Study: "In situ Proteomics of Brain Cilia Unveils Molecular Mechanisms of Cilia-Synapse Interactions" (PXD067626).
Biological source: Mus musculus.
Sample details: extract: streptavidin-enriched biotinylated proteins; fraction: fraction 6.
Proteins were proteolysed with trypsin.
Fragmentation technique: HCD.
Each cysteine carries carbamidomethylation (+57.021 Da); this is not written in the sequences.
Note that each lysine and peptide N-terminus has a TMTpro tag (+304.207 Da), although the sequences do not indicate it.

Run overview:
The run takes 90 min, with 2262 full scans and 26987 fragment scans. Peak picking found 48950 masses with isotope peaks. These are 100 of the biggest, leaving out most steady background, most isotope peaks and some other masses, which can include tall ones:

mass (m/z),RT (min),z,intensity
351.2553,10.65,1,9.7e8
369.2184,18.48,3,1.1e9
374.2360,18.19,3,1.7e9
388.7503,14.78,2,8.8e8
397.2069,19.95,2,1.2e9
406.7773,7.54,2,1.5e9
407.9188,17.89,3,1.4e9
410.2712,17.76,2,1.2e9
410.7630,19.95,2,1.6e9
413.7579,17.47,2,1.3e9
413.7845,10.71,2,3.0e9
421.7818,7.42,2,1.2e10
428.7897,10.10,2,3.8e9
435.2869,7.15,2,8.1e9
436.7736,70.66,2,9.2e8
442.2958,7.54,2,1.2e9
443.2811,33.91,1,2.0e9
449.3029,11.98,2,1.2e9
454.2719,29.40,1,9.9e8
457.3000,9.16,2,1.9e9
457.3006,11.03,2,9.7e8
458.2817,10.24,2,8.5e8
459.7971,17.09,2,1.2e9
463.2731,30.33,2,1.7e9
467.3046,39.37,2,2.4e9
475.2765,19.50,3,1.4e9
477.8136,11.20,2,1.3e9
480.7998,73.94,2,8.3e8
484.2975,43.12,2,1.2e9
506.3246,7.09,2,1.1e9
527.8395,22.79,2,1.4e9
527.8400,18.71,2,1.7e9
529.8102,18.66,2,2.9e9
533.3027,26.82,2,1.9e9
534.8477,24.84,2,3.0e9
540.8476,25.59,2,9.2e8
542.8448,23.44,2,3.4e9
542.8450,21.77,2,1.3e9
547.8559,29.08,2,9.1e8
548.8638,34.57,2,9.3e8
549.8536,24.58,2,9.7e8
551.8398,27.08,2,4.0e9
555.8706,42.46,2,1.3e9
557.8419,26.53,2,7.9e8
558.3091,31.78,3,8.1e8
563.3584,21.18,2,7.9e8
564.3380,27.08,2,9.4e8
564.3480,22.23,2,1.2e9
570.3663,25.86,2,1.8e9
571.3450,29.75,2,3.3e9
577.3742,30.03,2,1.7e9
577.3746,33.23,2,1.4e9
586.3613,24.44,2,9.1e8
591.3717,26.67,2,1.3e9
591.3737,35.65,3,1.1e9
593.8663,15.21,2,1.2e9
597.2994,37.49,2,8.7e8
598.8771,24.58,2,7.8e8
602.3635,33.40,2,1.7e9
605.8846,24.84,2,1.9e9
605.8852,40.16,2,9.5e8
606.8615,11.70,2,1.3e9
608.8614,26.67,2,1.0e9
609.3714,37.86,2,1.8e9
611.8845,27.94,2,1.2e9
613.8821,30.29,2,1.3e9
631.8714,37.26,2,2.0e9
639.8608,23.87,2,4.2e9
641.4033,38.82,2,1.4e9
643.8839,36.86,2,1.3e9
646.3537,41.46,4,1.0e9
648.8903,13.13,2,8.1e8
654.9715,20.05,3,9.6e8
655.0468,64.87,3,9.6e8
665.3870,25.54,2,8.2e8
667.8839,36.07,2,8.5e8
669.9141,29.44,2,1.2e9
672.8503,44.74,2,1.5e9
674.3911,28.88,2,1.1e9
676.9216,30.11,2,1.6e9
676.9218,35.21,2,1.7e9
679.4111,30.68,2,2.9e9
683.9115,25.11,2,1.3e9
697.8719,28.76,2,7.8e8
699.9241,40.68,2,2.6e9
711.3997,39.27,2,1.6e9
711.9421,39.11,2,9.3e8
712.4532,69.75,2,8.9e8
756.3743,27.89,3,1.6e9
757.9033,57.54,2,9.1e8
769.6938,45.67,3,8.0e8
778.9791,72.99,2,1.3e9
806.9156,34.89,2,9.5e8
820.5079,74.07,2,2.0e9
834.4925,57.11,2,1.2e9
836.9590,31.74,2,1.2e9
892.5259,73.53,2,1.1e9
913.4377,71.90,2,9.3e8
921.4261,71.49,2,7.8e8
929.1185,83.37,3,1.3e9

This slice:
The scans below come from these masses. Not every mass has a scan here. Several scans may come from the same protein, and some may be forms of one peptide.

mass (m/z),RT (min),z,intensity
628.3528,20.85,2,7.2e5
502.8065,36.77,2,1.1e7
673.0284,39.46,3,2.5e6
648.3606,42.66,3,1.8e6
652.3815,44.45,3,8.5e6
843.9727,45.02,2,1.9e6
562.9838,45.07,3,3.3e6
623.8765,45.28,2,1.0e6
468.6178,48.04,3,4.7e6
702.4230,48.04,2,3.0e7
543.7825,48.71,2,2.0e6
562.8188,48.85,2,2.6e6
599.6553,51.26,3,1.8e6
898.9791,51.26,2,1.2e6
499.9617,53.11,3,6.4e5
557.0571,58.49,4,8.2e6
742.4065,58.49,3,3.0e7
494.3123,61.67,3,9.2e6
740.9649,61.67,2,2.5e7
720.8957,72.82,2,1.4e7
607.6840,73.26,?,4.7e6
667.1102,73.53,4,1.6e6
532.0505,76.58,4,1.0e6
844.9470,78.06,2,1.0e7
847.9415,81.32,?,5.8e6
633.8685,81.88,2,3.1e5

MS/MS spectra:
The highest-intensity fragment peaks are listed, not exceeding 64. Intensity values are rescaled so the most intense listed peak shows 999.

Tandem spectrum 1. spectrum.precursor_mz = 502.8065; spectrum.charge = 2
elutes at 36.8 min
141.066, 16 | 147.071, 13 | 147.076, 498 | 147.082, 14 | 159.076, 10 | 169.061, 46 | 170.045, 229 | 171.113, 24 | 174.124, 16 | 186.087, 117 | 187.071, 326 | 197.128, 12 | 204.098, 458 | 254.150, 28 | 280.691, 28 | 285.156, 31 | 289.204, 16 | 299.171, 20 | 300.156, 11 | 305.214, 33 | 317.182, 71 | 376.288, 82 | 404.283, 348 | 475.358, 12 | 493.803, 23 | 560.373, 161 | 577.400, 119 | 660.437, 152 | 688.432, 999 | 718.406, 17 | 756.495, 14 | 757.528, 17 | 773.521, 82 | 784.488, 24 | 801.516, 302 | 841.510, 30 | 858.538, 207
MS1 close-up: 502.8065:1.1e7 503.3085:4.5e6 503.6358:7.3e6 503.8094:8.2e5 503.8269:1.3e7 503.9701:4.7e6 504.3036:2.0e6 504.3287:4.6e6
Fragment assignments:
ion	m/z
b4	688.432
y1	147.076
y2	204.098
y2-NH3	187.071
b5	801.516
b6	858.538
a4	660.437
y2-H2O	186.087
a5	773.521
y3	317.182
tag ion	305.214
b6-NH3	841.510
b5-NH3	784.488
int LG	171.113
precursor-H2O++	493.803
y3-H2O	299.171
y3-NH3	300.156
Leading candidate: QLAALGQ
Probability correct: 75%
Runners-up: none of these (prob. 25%)
Source protein: Rho guanine nucleotide exchange factor 2 (Arhgef2, Q60875), if the peptide is right

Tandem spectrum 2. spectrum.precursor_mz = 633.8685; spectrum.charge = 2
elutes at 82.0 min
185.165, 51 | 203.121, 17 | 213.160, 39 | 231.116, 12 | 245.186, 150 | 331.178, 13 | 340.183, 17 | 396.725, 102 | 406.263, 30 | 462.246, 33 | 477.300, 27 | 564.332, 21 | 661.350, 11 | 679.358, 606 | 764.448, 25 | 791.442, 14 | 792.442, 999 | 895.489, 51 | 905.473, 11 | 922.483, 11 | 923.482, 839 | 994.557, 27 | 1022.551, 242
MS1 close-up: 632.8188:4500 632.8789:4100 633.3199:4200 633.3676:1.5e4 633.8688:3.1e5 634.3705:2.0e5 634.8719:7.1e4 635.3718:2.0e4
Fragment assignments:
ion	m/z
b5	792.442
b6	923.482
b4	679.358
b7	1022.551
y2	245.186
int VL-CO	185.165
a6	895.489
int VL	213.160
b1	406.263
b2	477.300
a7	994.557
a5	764.448
b3	564.332
int MV-CO	203.121
int MV	231.116
b4-H2O	661.350
b6-H2O	905.473
Leading candidate: TASDLMVLL
Probability correct: 99%
Source protein: Rap1 GTPase-GDP dissociation stimulator 1 (Rap1gds1, E9Q912)

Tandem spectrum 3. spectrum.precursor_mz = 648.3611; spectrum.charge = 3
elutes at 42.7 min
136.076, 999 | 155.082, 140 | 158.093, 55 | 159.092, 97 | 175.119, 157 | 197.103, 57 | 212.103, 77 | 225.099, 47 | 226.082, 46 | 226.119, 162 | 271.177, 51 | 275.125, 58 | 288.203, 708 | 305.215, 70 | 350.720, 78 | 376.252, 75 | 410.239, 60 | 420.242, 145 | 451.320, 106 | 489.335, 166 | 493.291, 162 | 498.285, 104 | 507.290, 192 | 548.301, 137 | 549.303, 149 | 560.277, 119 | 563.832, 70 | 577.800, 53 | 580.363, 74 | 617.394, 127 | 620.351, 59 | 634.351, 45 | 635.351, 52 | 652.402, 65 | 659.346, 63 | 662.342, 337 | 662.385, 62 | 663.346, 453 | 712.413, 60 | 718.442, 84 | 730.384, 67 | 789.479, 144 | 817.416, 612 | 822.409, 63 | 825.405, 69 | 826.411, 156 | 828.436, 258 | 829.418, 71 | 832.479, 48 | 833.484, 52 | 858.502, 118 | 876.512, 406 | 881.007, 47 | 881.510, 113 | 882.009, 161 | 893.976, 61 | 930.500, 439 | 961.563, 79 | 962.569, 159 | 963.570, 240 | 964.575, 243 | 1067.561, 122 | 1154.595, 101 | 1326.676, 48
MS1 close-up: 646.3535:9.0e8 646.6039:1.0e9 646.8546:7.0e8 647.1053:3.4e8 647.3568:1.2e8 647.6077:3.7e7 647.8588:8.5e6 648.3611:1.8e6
Fragment assignments:
ion	m/z
y2	288.203
y7	817.416
y8	930.500
b6	876.512
b13++	828.436
b7++	507.290
b2	489.335
y1	175.119
b5	789.479
b3	617.394
y9	1067.561
b6-H2O	858.502
b7-H2O++	498.285
y10	1154.595
b4	718.442
b1	376.252
tag ion	305.215
b8++	563.832
y6	730.384
int SH-CO	197.103
y1-NH3	158.093
y10++	577.800
y2-NH3	271.177
y12	1326.676
int SH	225.099
Leading candidate: ALQTASHLSQQADLR
Probability correct: 99%
Source protein: Dolichyl-diphosphooligosaccharide--protein glycosyltransferase subunit 2 (Rpn2, Q9DBG6)

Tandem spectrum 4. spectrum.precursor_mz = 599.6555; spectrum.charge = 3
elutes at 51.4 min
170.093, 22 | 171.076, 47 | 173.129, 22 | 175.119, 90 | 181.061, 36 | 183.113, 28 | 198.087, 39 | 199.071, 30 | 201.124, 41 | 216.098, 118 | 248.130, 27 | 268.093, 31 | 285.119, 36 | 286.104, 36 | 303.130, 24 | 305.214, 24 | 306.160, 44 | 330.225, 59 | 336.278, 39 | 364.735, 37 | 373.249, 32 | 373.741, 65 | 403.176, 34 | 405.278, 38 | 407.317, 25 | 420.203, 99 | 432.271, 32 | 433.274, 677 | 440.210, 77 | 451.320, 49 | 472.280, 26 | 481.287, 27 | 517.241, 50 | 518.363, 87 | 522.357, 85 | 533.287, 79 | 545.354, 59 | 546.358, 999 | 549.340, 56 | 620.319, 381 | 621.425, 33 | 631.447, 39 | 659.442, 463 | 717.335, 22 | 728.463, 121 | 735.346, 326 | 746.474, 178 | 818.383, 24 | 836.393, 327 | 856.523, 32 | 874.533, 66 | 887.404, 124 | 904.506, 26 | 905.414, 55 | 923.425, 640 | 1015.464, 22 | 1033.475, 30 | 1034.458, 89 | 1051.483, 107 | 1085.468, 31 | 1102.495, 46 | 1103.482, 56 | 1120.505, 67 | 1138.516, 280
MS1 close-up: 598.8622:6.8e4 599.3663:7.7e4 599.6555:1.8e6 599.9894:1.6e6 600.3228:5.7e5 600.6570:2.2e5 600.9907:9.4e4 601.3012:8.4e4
Fragment assignments:
ion	m/z
b2	546.358
b1	433.274
y8	923.425
b3	659.442
y5	620.319
y7	836.393
y6	735.346
y10	1138.516
b4	746.474
b4-H2O	728.463
int SQ	216.098
y9	1051.483
y3	420.203
y1	175.119
y9-NH3	1034.458
a2	518.363
y4	533.287
y10-H2O	1120.505
b5	874.533
y8-H2O	905.414
y9-H2O++	517.241
y2	306.160
int LS	201.124
a3	631.447
int SQ-H2O	198.087
a1	405.278
int SQS-H2O	285.119
y3-NH3	403.176
b5-H2O	856.523
y9-H2O	1033.475
int LS-H2O	183.113
int SQS	303.130
y7-H2O	818.383
tag ion	305.214
int LS-CO	173.129
y6-H2O	717.335
Leading candidate: QILSQSTDSLNMR
Probability correct: 99%
Source protein: Rho guanine nucleotide exchange factor 2 (Arhgef2, Q60875)

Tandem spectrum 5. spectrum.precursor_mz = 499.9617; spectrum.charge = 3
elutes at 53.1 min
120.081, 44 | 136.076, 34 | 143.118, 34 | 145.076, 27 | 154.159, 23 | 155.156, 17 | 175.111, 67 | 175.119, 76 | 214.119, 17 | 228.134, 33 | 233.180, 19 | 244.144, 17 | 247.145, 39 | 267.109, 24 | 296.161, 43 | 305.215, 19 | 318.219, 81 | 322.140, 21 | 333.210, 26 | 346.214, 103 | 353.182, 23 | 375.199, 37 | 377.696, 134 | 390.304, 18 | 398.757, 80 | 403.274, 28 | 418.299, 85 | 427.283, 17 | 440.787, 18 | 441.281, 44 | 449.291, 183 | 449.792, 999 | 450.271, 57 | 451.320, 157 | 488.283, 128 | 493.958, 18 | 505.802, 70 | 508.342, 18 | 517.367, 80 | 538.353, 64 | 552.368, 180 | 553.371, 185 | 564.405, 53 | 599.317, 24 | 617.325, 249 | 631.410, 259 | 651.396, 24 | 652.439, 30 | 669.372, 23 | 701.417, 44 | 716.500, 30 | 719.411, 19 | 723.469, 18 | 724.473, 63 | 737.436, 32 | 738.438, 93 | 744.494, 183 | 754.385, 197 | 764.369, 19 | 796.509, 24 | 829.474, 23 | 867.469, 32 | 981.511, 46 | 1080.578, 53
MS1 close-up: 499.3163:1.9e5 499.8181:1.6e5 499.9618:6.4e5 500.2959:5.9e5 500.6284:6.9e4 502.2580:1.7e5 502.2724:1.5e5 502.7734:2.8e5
Fragment assignments:
ion	m/z
b3	631.410
y5	617.325
y6	754.385
b4	744.494
y6++	377.696
y4	488.283
b1	418.299
b2	517.367
y1	175.119
b6++	505.802
y9	1080.578
y8	981.511
b5++	441.281
y3	375.199
y7	867.469
a4	716.500
y5-H2O	599.317
tag ion	305.215
a1	390.304
precursor-H2O+++	493.958
Leading candidate: IVNIHELAER
Probability correct: 99%
Source protein: Constitutive coactivator of peroxisome proliferator-activated receptor gamma (Fam120b, Q6RI63)

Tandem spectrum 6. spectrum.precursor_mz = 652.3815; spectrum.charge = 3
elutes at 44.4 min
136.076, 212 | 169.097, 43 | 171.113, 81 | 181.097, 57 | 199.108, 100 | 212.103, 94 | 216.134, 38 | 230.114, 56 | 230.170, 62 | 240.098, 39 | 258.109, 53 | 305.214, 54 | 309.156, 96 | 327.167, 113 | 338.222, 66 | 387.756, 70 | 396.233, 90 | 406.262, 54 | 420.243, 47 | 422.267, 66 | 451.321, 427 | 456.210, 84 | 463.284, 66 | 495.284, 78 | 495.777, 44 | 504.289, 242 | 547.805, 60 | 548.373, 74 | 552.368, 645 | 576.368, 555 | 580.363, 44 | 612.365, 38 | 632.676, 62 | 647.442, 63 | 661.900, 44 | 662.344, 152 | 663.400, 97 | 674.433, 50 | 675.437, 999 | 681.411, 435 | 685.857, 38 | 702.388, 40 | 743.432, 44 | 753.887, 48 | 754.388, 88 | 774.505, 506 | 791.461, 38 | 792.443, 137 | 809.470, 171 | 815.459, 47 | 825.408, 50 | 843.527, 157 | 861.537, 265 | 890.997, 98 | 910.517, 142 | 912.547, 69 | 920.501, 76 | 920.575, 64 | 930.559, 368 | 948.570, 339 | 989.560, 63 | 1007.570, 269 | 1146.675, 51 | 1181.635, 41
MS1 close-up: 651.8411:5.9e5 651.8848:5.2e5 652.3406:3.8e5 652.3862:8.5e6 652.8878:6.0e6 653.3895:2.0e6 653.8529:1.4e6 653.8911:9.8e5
Fragment assignments:
ion	m/z
b4	675.437
y2	552.368
b3	576.368
b5	774.505
y3	681.411
y1	451.321
b7-H2O	930.559
b7	948.570
y6	1007.570
b6	861.537
y6++	504.289
y4	809.470
b6-H2O	843.527
y5	910.517
y4-NH3	792.443
int PTQ	327.167
int PT	199.108
y3-H2O	663.400
int PTQ-H2O	309.156
int TQ-H2O	212.103
y4-H2O++	396.233
int PTQE	456.210
int GL	171.113
y6-H2O++	495.284
a3	548.373
b2	463.284
a7	920.575
y6-H2O	989.560
a4	647.442
y7++	547.805
int PT-H2O	181.097
int TQ	230.114
b1	406.262
tag ion	305.214
int QE	258.109
b9	1146.675
y6-NH3++	495.777
y8	1181.635
int QE-H2O	240.098
y4-H2O	791.461
Leading candidate: TGLVVSSPTQETK
Probability correct: 99%
Source protein: Transmembrane protein 19 (Tmem19, Q91W52)

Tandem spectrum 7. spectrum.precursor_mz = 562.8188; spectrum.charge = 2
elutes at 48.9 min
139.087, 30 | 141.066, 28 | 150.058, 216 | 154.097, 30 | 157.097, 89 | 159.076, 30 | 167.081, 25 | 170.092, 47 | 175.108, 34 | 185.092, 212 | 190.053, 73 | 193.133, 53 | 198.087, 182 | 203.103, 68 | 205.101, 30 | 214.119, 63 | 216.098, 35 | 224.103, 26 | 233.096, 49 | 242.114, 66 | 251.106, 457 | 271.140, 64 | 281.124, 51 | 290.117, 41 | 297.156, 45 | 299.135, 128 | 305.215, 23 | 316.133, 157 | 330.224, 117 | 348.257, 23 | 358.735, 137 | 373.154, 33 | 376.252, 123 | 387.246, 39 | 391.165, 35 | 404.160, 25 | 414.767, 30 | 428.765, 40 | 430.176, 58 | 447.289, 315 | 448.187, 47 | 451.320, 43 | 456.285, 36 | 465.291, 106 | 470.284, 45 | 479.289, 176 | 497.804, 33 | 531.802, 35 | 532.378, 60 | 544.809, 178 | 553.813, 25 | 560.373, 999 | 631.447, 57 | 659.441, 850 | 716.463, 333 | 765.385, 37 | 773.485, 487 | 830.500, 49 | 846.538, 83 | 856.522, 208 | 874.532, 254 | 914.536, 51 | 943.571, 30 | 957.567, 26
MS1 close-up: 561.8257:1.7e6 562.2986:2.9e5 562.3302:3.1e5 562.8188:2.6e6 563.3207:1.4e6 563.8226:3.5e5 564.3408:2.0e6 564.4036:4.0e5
Fragment assignments:
ion	m/z
b3	560.373
b4	659.441
b6	773.485
y2	251.106
b5	716.463
b2	447.289
b7	874.532
y1	150.058
int TT-H2O	185.092
b7-H2O	856.522
int GGT-H2O	198.087
b1	376.252
int VG	157.097
a7	846.538
int TT	203.103
int VGG	214.119
a3	532.378
a4	631.447
y2-H2O	233.096
y5-H2O	448.187
y4-H2O	391.165
int GGT	216.098
int TT-CO	175.108
int GT	159.076
int GT-H2O	141.066
b8-H2O	957.567
precursor-H2O++	553.813
a1	348.257
tag ion	305.215
Leading candidate: AALVGGTTM
Probability correct: 99%
Source protein: Dihydropyrimidinase-related protein 5 (Dpysl5, Q9EQF6)

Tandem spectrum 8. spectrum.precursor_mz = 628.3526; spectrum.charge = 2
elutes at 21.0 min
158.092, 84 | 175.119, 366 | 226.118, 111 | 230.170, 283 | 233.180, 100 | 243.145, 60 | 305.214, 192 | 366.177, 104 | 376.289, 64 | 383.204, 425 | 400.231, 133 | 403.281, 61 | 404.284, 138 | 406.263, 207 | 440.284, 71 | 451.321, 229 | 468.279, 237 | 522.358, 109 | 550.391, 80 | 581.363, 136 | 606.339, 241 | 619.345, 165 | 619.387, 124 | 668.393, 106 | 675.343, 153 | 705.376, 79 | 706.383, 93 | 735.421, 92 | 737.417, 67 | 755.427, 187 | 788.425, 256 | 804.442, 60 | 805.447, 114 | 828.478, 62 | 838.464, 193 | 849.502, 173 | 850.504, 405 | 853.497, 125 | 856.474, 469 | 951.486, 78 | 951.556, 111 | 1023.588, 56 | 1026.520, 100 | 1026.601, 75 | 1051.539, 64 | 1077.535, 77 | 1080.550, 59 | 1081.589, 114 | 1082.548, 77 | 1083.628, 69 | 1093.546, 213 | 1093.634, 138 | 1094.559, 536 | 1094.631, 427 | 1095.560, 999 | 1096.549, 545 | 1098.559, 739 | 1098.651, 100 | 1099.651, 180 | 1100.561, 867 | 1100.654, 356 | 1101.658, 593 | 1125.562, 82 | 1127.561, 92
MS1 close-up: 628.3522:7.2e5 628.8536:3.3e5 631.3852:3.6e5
Fragment assignments:
ion	m/z
b5	856.474
y3-NH3	383.204
y1	175.119
y7	788.425
b1	468.279
b5-H2O	838.464
tag ion	305.214
b4	755.427
precursor-H2O++	619.345
y6	675.343
b2	581.363
y3	400.231
b7	1081.589
b3	668.393
y1-NH3	158.092
a1	440.284
b4-H2O	737.417
a5	828.478
Leading candidate: YLSSTPQR
Probability correct: 99%
Source protein: Dolichyl-diphosphooligosaccharide--protein glycosyltransferase subunit DAD1 (Dad1, P61804)

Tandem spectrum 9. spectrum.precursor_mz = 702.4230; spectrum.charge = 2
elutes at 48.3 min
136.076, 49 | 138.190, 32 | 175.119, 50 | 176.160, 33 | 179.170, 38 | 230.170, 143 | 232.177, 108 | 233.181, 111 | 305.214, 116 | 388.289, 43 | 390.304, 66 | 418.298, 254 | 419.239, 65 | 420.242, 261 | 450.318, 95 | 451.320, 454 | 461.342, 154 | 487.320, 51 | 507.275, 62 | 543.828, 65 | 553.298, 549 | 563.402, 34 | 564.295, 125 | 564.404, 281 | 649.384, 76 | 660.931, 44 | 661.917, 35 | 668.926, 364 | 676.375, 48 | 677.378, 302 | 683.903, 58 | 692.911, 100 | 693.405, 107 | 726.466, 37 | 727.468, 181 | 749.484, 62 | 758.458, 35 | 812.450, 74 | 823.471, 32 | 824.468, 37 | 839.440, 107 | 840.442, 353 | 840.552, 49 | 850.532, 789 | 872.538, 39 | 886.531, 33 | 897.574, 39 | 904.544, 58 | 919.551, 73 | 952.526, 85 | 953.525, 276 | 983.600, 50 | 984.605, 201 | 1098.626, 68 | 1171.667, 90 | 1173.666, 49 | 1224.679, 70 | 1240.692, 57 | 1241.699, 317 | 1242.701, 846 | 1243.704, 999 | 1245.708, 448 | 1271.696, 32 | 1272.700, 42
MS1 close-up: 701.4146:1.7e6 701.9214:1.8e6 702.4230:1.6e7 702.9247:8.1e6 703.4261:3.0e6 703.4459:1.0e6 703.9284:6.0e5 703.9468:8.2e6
Fragment assignments:
ion	m/z
y1	451.320
b5	840.442
b4	677.378
y2	564.404
b6	953.525
b1	420.242
y6	984.605
y3	727.468
b3	564.295
tag ion	305.214
a4	649.384
a5	812.450
b2	507.275
imm. Y	136.076
y4	840.552
y5	897.574
Leading candidate: DSGLYLK
Probability correct: 99%
Source protein: Protein VAC14 homolog (Vac14, Q80WQ2)

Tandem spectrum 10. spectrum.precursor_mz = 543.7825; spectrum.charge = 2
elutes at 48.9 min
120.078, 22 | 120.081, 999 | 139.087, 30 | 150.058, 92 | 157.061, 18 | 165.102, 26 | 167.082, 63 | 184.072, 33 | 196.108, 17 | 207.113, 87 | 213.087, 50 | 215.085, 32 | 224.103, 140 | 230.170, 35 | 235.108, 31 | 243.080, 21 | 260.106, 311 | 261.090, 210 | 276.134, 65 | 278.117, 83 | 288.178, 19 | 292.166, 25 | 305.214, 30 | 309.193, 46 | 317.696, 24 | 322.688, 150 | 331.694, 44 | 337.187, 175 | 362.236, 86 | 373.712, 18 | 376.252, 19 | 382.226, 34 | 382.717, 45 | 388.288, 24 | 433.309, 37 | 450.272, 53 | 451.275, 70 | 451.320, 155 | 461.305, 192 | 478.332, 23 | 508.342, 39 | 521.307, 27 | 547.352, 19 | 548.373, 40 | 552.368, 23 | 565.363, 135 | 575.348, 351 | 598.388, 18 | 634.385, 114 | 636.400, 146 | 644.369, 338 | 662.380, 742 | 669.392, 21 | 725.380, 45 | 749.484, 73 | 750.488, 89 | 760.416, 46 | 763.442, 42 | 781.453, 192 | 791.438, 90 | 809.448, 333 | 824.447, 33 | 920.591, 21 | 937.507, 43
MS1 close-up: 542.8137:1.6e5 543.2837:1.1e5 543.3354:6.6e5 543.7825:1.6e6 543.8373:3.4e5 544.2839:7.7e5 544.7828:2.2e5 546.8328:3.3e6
Fragment assignments:
ion	m/z
imm. F	120.081
b4	662.380
b3	575.348
b4-H2O	644.369
b5	809.448
y2-H2O	260.106
y2-NH3	261.090
a5	781.453
b2	461.305
a4	634.385
y1	150.058
b5-H2O	791.438
int SF-CO	207.113
b1	362.236
y2	278.117
int FQ	276.134
b6	937.507
a2	433.309
int SF	235.108
tag ion	305.214
a3	547.352
Leading candidate: GVNSFQM
Probability correct: 99%
Source protein: Dihydropyrimidinase-related protein 5 (Dpysl5, Q9EQF6)

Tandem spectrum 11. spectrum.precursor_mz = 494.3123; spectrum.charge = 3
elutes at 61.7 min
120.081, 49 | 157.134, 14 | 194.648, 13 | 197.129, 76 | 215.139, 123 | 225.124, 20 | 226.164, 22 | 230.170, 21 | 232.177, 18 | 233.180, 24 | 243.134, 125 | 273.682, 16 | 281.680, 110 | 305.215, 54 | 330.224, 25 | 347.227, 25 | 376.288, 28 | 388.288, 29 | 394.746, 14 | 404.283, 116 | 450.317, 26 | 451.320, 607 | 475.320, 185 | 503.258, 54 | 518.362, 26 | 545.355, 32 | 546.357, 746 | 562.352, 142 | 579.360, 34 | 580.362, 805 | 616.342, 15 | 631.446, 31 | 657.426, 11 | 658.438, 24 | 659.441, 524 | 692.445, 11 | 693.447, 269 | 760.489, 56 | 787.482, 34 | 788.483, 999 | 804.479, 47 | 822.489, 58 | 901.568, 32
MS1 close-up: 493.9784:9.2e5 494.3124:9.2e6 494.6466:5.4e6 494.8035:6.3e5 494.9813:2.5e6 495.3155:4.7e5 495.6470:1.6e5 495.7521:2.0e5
Fragment assignments:
ion	m/z
b5	788.483
y2	580.362
b3	546.357
y1	451.320
b4	659.441
y3	693.447
b2	475.320
y2-H2O	562.352
int LE	243.134
int LE-CO	215.139
b1	404.283
y2-H2O++	281.680
y4	822.489
a5	760.489
tag ion	305.215
y4-H2O	804.479
b6	901.568
a4	631.446
a1	376.288
a3	518.362
y3++	347.227
y1++	226.164
int LE-H2O	225.124
Leading candidate: VAALEIEK
Probability correct: 99%
Source protein: Protein VAC14 homolog (Vac14, Q80WQ2)

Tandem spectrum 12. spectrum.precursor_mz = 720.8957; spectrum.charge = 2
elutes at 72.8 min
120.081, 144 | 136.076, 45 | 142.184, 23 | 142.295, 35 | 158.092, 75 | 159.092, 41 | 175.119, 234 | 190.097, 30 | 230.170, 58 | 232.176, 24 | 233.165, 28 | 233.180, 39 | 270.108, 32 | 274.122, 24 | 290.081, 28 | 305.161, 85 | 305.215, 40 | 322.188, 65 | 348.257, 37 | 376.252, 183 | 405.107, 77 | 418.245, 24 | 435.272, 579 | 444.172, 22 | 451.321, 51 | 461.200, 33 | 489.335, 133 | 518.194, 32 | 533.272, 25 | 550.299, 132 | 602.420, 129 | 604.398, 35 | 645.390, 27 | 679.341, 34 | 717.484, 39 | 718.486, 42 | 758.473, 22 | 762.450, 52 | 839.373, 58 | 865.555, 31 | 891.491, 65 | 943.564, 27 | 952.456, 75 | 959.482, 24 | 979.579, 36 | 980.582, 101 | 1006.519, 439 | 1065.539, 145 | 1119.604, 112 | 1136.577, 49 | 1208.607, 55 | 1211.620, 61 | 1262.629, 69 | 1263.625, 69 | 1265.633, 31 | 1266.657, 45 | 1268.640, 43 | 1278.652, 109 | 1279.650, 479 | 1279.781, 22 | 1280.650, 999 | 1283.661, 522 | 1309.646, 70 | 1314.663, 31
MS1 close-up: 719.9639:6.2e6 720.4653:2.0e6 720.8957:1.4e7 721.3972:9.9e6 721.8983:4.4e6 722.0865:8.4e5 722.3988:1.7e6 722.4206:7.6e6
Fragment assignments:
ion	m/z
y3	435.272
b6	1006.519
y1	175.119
b1	376.252
y8	1065.539
imm. F	120.081
b2	489.335
y4	550.299
b3	602.420
b7	1119.604
y2-NH3	305.161
int CED	405.107
y1-NH3	158.092
y7	952.456
y2	322.188
b5	891.491
y6	839.373
b4	762.450
tag ion	305.215
a1	348.257
y5	679.341
int LCED	518.194
int CE	290.081
y8++	533.272
int LC	274.122
y3-NH3	418.245
Leading candidate: ALLCEDLFR
Probability correct: 99%
Source protein: Fatty-acid amide hydrolase 1 (Faah, O08914)

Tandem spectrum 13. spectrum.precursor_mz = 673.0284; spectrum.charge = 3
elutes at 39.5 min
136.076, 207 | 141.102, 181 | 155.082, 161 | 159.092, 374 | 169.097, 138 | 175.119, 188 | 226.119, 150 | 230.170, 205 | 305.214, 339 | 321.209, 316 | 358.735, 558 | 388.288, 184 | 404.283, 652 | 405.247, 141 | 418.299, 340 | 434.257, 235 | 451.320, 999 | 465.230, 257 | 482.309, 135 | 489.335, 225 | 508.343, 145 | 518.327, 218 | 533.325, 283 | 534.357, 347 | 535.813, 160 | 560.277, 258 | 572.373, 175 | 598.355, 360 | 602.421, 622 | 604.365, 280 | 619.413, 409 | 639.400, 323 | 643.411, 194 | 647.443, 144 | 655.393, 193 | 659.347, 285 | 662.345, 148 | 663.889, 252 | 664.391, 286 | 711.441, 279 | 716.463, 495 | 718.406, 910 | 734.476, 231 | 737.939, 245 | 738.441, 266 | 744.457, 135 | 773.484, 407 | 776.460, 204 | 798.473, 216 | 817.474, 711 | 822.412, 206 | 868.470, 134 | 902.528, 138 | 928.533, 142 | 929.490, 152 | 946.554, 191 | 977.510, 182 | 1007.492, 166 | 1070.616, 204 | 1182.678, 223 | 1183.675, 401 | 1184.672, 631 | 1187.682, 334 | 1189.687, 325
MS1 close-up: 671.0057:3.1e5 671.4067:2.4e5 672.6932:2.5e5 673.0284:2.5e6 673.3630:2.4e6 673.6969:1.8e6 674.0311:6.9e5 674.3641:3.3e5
Fragment assignments:
ion	m/z
y1	451.320
b4	718.406
b5	817.474
y2	598.355
y2-CH4SO	534.357
tag ion	305.214
b2	533.325
b3	604.365
y3	711.441
b1	434.257
y4-CH4SO	734.476
y4	798.473
b6	977.510
y3-CH4SO	647.443
Leading candidate: EVANVCNQSLM[+15.9949]K
Probability correct: 99%
Source protein: Protein VAC14 homolog (Vac14, Q80WQ2)

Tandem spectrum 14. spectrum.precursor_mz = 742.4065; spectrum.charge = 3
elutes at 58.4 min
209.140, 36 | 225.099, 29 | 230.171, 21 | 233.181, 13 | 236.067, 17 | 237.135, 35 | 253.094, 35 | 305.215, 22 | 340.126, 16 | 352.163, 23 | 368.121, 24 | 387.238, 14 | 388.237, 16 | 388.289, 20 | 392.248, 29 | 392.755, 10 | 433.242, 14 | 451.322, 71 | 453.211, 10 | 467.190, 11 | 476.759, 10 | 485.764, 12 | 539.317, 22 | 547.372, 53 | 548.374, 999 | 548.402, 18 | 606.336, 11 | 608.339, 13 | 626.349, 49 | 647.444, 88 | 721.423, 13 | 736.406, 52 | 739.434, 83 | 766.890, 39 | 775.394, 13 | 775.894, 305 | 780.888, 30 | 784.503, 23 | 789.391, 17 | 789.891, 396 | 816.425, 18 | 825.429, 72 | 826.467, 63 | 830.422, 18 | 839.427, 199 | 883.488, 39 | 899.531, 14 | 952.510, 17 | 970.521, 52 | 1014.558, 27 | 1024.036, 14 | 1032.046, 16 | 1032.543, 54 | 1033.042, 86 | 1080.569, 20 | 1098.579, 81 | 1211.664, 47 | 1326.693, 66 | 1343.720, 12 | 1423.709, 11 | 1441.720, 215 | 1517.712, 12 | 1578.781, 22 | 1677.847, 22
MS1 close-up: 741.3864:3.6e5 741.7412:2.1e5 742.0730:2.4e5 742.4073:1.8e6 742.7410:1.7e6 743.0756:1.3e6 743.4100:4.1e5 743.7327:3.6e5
Fragment assignments:
ion	m/z
y2	548.374
b12++	789.891
b11	1441.720
b13++	839.427
y3	647.444
b4	739.434
b8	1098.579
y1	451.322
b10	1326.693
b5	826.467
b7	970.521
precursor-H2O+++	736.406
b3	626.349
b9	1211.664
b6	883.488
int HV-CO	209.140
int DH	253.094
int HV	237.135
b12-H2O++	780.888
int DH-CO	225.099
b1	392.248
y6	1014.558
int DDH	368.121
int DHV	352.163
y4	784.503
b13	1677.847
b2	539.317
b12	1578.781
tag ion	305.215
b8-H2O	1080.569
b13-H2O++	830.422
b7-H2O	952.510
y5	899.531
b3-H2O	608.339
b4-H2O	721.423
int DDHV	467.190
b11-H2O	1423.709
y4++	392.755
Leading candidate: SFSLSGSQIDDHVPK
Probability correct: 99%
Source protein: Dihydropyrimidinase-related protein 5 (Dpysl5, Q9EQF6)

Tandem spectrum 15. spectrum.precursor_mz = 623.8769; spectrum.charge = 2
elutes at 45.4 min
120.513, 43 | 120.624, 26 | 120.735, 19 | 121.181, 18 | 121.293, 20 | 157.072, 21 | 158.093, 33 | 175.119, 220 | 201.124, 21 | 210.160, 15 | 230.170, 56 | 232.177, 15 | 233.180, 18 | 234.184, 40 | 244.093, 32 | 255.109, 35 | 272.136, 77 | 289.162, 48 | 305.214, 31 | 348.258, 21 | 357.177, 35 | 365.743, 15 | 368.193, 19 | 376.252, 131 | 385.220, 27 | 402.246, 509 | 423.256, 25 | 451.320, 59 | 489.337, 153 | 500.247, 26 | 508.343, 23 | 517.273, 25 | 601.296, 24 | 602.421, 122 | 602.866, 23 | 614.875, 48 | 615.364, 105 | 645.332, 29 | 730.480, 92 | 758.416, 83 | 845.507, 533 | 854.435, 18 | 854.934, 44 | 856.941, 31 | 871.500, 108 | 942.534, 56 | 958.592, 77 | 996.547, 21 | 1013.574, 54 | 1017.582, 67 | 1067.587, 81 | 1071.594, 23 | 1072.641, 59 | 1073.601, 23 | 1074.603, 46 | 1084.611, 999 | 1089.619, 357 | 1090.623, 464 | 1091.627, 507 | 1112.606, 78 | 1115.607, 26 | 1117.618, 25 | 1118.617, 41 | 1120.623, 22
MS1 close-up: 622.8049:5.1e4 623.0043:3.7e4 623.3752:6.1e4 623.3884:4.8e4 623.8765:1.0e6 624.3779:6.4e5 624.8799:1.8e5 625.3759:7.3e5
Fragment assignments:
ion	m/z
b5	845.507
y3	402.246
y1	175.119
b2	489.337
b1	376.252
b3	602.421
y7	871.500
precursor-NH3++	615.364
b4	730.480
y6	758.416
y2-NH3	272.136
b6	958.592
b7	1072.641
y2	289.162
precursor-H2O++	614.875
int LQD	357.177
y1-NH3	158.093
int QD	244.093
tag ion	305.214
y5	645.332
y3-NH3	385.220
y4-NH3	500.247
y4	517.273
a1	348.258
Leading candidate: AILQDINR
Probability correct: 99%
Source protein: Chromodomain-helicase-DNA-binding protein 6 (Chd6, A3KFM7)

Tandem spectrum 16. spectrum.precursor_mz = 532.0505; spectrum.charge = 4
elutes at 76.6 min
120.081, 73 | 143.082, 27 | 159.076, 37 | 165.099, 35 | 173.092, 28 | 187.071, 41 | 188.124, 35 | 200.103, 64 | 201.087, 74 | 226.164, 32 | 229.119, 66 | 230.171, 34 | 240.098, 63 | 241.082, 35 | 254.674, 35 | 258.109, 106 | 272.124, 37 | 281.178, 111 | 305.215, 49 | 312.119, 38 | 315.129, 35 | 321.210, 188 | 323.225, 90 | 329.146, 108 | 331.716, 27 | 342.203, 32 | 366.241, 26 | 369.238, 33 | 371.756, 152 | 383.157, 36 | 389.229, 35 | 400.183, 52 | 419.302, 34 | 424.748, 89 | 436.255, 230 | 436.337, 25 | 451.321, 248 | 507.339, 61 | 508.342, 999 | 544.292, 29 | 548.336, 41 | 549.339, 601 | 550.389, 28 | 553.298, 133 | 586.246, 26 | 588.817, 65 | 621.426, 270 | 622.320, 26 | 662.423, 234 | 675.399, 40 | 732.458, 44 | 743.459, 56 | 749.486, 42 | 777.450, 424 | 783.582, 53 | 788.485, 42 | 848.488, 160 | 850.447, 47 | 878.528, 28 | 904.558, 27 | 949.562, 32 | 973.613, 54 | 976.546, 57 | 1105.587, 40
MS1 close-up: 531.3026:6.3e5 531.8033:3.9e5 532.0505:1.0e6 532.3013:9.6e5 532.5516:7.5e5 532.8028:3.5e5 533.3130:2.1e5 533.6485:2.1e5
Fragment assignments:
ion	m/z
y2	508.342
b2	549.339
b4	777.450
y3	621.426
y1	451.321
b3	662.423
b1	436.255
b5	848.488
int AQE	329.146
int QE	258.109
int EA	201.087
int ID	229.119
int AQ	200.103
int QE-H2O	240.098
b6	976.546
int AQEA	400.183
tag ion	305.215
y4-NH3	732.458
y4	749.486
int DA	187.071
b7	1105.587
int EAA	272.124
int DA-CO	159.076
int DAQ	315.129
y2++	254.674
int LID	342.203
y6	949.562
y1++	226.164
int EA-CO	173.092
y5	878.528
int AA	143.082
Leading candidate: MLIDAQEAAEQLGK
Probability correct: 99%
Source protein: a variant or close relative of Rap1 GTPase-GDP dissociation stimulator 1 (Rap1gds1, E9Q912)

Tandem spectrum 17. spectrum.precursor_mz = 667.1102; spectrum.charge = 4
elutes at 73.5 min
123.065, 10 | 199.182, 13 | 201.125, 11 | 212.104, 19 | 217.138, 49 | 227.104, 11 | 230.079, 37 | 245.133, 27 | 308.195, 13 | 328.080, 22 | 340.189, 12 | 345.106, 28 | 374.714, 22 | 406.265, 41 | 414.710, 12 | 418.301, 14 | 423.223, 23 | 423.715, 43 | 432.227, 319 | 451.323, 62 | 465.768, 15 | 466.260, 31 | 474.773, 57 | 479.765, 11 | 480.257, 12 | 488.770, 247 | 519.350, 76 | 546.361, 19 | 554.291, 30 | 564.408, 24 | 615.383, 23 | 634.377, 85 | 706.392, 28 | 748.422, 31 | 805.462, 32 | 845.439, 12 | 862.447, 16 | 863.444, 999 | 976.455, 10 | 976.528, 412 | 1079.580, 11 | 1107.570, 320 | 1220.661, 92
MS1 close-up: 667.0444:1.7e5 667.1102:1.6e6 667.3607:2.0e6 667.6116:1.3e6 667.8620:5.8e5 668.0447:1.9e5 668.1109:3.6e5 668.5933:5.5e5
Fragment assignments:
ion	m/z
y1	451.323
b4	805.462
b3	706.392
y2	564.408
b2	546.361
b1	418.301
Leading candidate: LQCVPNPELLQTEDCLK
Probability correct: 90%
Source protein: Protein VAC14 homolog (Vac14, Q80WQ2)

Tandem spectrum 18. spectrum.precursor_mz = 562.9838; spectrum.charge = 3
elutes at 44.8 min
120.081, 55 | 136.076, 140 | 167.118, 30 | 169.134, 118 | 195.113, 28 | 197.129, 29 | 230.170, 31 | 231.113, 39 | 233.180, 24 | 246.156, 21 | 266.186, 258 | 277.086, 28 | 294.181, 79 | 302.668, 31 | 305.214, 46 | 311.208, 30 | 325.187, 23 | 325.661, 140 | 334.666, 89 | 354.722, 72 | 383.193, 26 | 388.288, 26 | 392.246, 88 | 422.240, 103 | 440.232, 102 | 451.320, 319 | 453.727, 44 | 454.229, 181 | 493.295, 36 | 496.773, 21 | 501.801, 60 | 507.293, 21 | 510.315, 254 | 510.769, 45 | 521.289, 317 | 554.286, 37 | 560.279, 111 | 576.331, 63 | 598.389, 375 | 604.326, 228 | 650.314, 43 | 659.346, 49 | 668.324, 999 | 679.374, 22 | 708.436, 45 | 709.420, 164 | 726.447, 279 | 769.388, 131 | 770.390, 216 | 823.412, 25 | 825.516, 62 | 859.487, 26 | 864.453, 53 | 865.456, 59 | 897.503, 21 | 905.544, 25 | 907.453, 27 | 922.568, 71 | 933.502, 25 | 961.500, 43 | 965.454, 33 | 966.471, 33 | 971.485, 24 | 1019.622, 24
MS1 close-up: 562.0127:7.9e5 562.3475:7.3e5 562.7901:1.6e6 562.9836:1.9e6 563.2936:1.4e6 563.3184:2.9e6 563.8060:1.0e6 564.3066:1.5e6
Fragment assignments:
ion	m/z
b3	668.324
y2	598.389
y1	451.320
b2	521.289
y3	726.447
y6++	510.315
b3-CH4SO	604.326
y3-NH3	709.420
int PV-CO	169.134
int PPVQ	422.240
b1	392.246
int PPV	294.181
y5	922.568
y4	825.516
y6-NH3++	501.801
imm. F	120.081
tag ion	305.214
y3-H2O	708.436
b3-H2O	650.314
b6	961.500
a2	493.295
int PP-CO	167.118
int PV	197.129
int PP	195.113
int EM[+15.9949]	277.086
a6	933.502
y5-NH3	905.544
y6	1019.622
int PVQ	325.187
b6-CH4SO	897.503
Leading candidate: SEM[+15.9949]PPVQFK
Probability correct: 99%
Source protein: Rap1 GTPase-GDP dissociation stimulator 1 (Rap1gds1, E9Q912)

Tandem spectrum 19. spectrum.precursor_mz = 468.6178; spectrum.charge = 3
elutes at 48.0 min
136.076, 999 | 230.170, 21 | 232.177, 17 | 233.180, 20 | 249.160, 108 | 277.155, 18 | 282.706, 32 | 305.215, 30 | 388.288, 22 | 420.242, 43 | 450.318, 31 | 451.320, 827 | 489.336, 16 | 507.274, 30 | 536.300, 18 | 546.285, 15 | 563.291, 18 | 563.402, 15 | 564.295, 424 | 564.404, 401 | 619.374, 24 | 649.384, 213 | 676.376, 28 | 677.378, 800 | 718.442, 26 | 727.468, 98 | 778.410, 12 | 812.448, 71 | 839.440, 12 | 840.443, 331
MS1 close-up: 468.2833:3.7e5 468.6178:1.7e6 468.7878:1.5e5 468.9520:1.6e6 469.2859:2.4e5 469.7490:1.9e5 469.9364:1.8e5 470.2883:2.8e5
Same neutral mass as scan 9, in a different charge state and at about the same time. The peaks in common include scan 9's b1, b2, b3, b4, b5, y1, y2 and y3.
Fragment assignments:
ion	m/z
imm. Y	136.076
y1	451.320
b4	677.378
b3	564.295
y2	564.404
b5	840.443
a4	649.384
int LY-CO	249.160
y3	727.468
a5	812.448
b1	420.242
y2++	282.706
tag ion	305.215
b2	507.274
int LY	277.155
a3	536.300
b3-H2O	546.285
Leading candidate: DSGLYLK
Probability correct: 98%
Source protein: Protein VAC14 homolog (Vac14, Q80WQ2)

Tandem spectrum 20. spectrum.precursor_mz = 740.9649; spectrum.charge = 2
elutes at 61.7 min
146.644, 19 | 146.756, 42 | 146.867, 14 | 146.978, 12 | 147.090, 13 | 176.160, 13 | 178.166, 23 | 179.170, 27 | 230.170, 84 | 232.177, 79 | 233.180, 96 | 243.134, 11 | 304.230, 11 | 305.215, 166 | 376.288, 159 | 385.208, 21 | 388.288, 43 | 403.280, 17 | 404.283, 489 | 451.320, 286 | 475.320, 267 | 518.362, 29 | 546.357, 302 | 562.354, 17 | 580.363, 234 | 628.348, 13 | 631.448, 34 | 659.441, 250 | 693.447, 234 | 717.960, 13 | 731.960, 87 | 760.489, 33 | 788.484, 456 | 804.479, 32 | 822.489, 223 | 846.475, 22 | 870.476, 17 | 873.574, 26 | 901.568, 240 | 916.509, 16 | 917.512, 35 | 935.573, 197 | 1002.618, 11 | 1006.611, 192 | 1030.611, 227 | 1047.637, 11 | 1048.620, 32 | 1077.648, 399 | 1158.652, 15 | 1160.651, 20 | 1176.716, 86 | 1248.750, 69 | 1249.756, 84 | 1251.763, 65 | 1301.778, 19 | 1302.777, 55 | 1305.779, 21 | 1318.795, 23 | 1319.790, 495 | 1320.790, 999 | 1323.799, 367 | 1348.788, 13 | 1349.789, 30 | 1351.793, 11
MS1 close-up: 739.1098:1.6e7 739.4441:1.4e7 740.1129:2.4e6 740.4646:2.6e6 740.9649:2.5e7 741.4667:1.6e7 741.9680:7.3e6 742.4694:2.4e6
Same neutral mass as scan 11, at another charge and at about the same time. Shared peaks include scan 11's b3, b4, b5, b6, y1, y2, y3 and y4.
Fragment assignments:
ion	m/z
b1	404.283
b5	788.484
y7	1077.648
b3	546.357
y1	451.320
b2	475.320
b4	659.441
b6	901.568
y3	693.447
y2	580.363
b7	1030.611
y4	822.489
y5	935.573
y6	1006.611
tag ion	305.215
a1	376.288
precursor-H2O++	731.960
a4	631.448
a5	760.489
y4-H2O	804.479
a3	518.362
a6	873.574
int AALE	385.208
y2-H2O	562.354
a7	1002.618
int LE	243.134
Leading candidate: VAALEIEK
Probability correct: 99%
Source protein: Protein VAC14 homolog (Vac14, Q80WQ2)

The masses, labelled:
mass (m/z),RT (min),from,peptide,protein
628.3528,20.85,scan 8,YLSSTPQR,Dad1
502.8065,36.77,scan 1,QLAALGQ (uncertain),"Arhgef2, if the peptide is right"
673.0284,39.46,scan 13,EVANVCNQSLM[+15.9949]K,Vac14
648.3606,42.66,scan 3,ALQTASHLSQQADLR,Rpn2
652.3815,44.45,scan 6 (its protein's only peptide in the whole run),TGLVVSSPTQETK,Tmem19 (rests on one peptide)
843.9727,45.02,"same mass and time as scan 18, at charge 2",SEM[+15.9949]PPVQFK,Rap1gds1
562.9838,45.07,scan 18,SEM[+15.9949]PPVQFK,Rap1gds1
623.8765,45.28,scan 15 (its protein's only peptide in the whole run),AILQDINR,Chd6 (rests on one peptide)
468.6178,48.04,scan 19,DSGLYLK,Vac14
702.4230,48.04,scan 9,DSGLYLK,Vac14
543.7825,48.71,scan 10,GVNSFQM,Dpysl5
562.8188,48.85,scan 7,AALVGGTTM,Dpysl5
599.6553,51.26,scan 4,QILSQSTDSLNMR,Arhgef2
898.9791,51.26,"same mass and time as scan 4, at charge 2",QILSQSTDSLNMR,Arhgef2
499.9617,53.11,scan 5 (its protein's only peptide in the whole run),IVNIHELAER,Fam120b (rests on one peptide)
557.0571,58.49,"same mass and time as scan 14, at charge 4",SFSLSGSQIDDHVPK,Dpysl5
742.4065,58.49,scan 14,SFSLSGSQIDDHVPK,Dpysl5
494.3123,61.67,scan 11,VAALEIEK,Vac14
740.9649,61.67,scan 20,VAALEIEK,Vac14
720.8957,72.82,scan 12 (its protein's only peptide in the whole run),ALLCEDLFR,Faah (rests on one peptide)
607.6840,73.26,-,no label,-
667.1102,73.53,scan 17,LQCVPNPELLQTEDCLK,Vac14
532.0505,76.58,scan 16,MLIDAQEAAEQLGK,a variant or close relative of Rap1gds1
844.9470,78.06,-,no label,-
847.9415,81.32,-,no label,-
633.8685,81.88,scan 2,TASDLMVLL,Rap1gds1

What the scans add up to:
- Scans 2, 16 and 18: 3 peptides of Rap1 GTPase-GDP dissociation stimulator 1 (Rap1gds1, E9Q912) or of its close relatives.
- Scans 7, 10 and 14: 3 peptides of Dihydropyrimidinase-related protein 5 (Dpysl5, Q9EQF6). These scans cover residues 88-96, 153-159 and 532-546 of its 564 residues.
- Scans 9, 11, 13, 17, 19 and 20: 4 peptides of Protein VAC14 homolog (Vac14, Q80WQ2). These scans cover residues 28-35, 86-92, 319-330 and 717-733 of its 782 residues.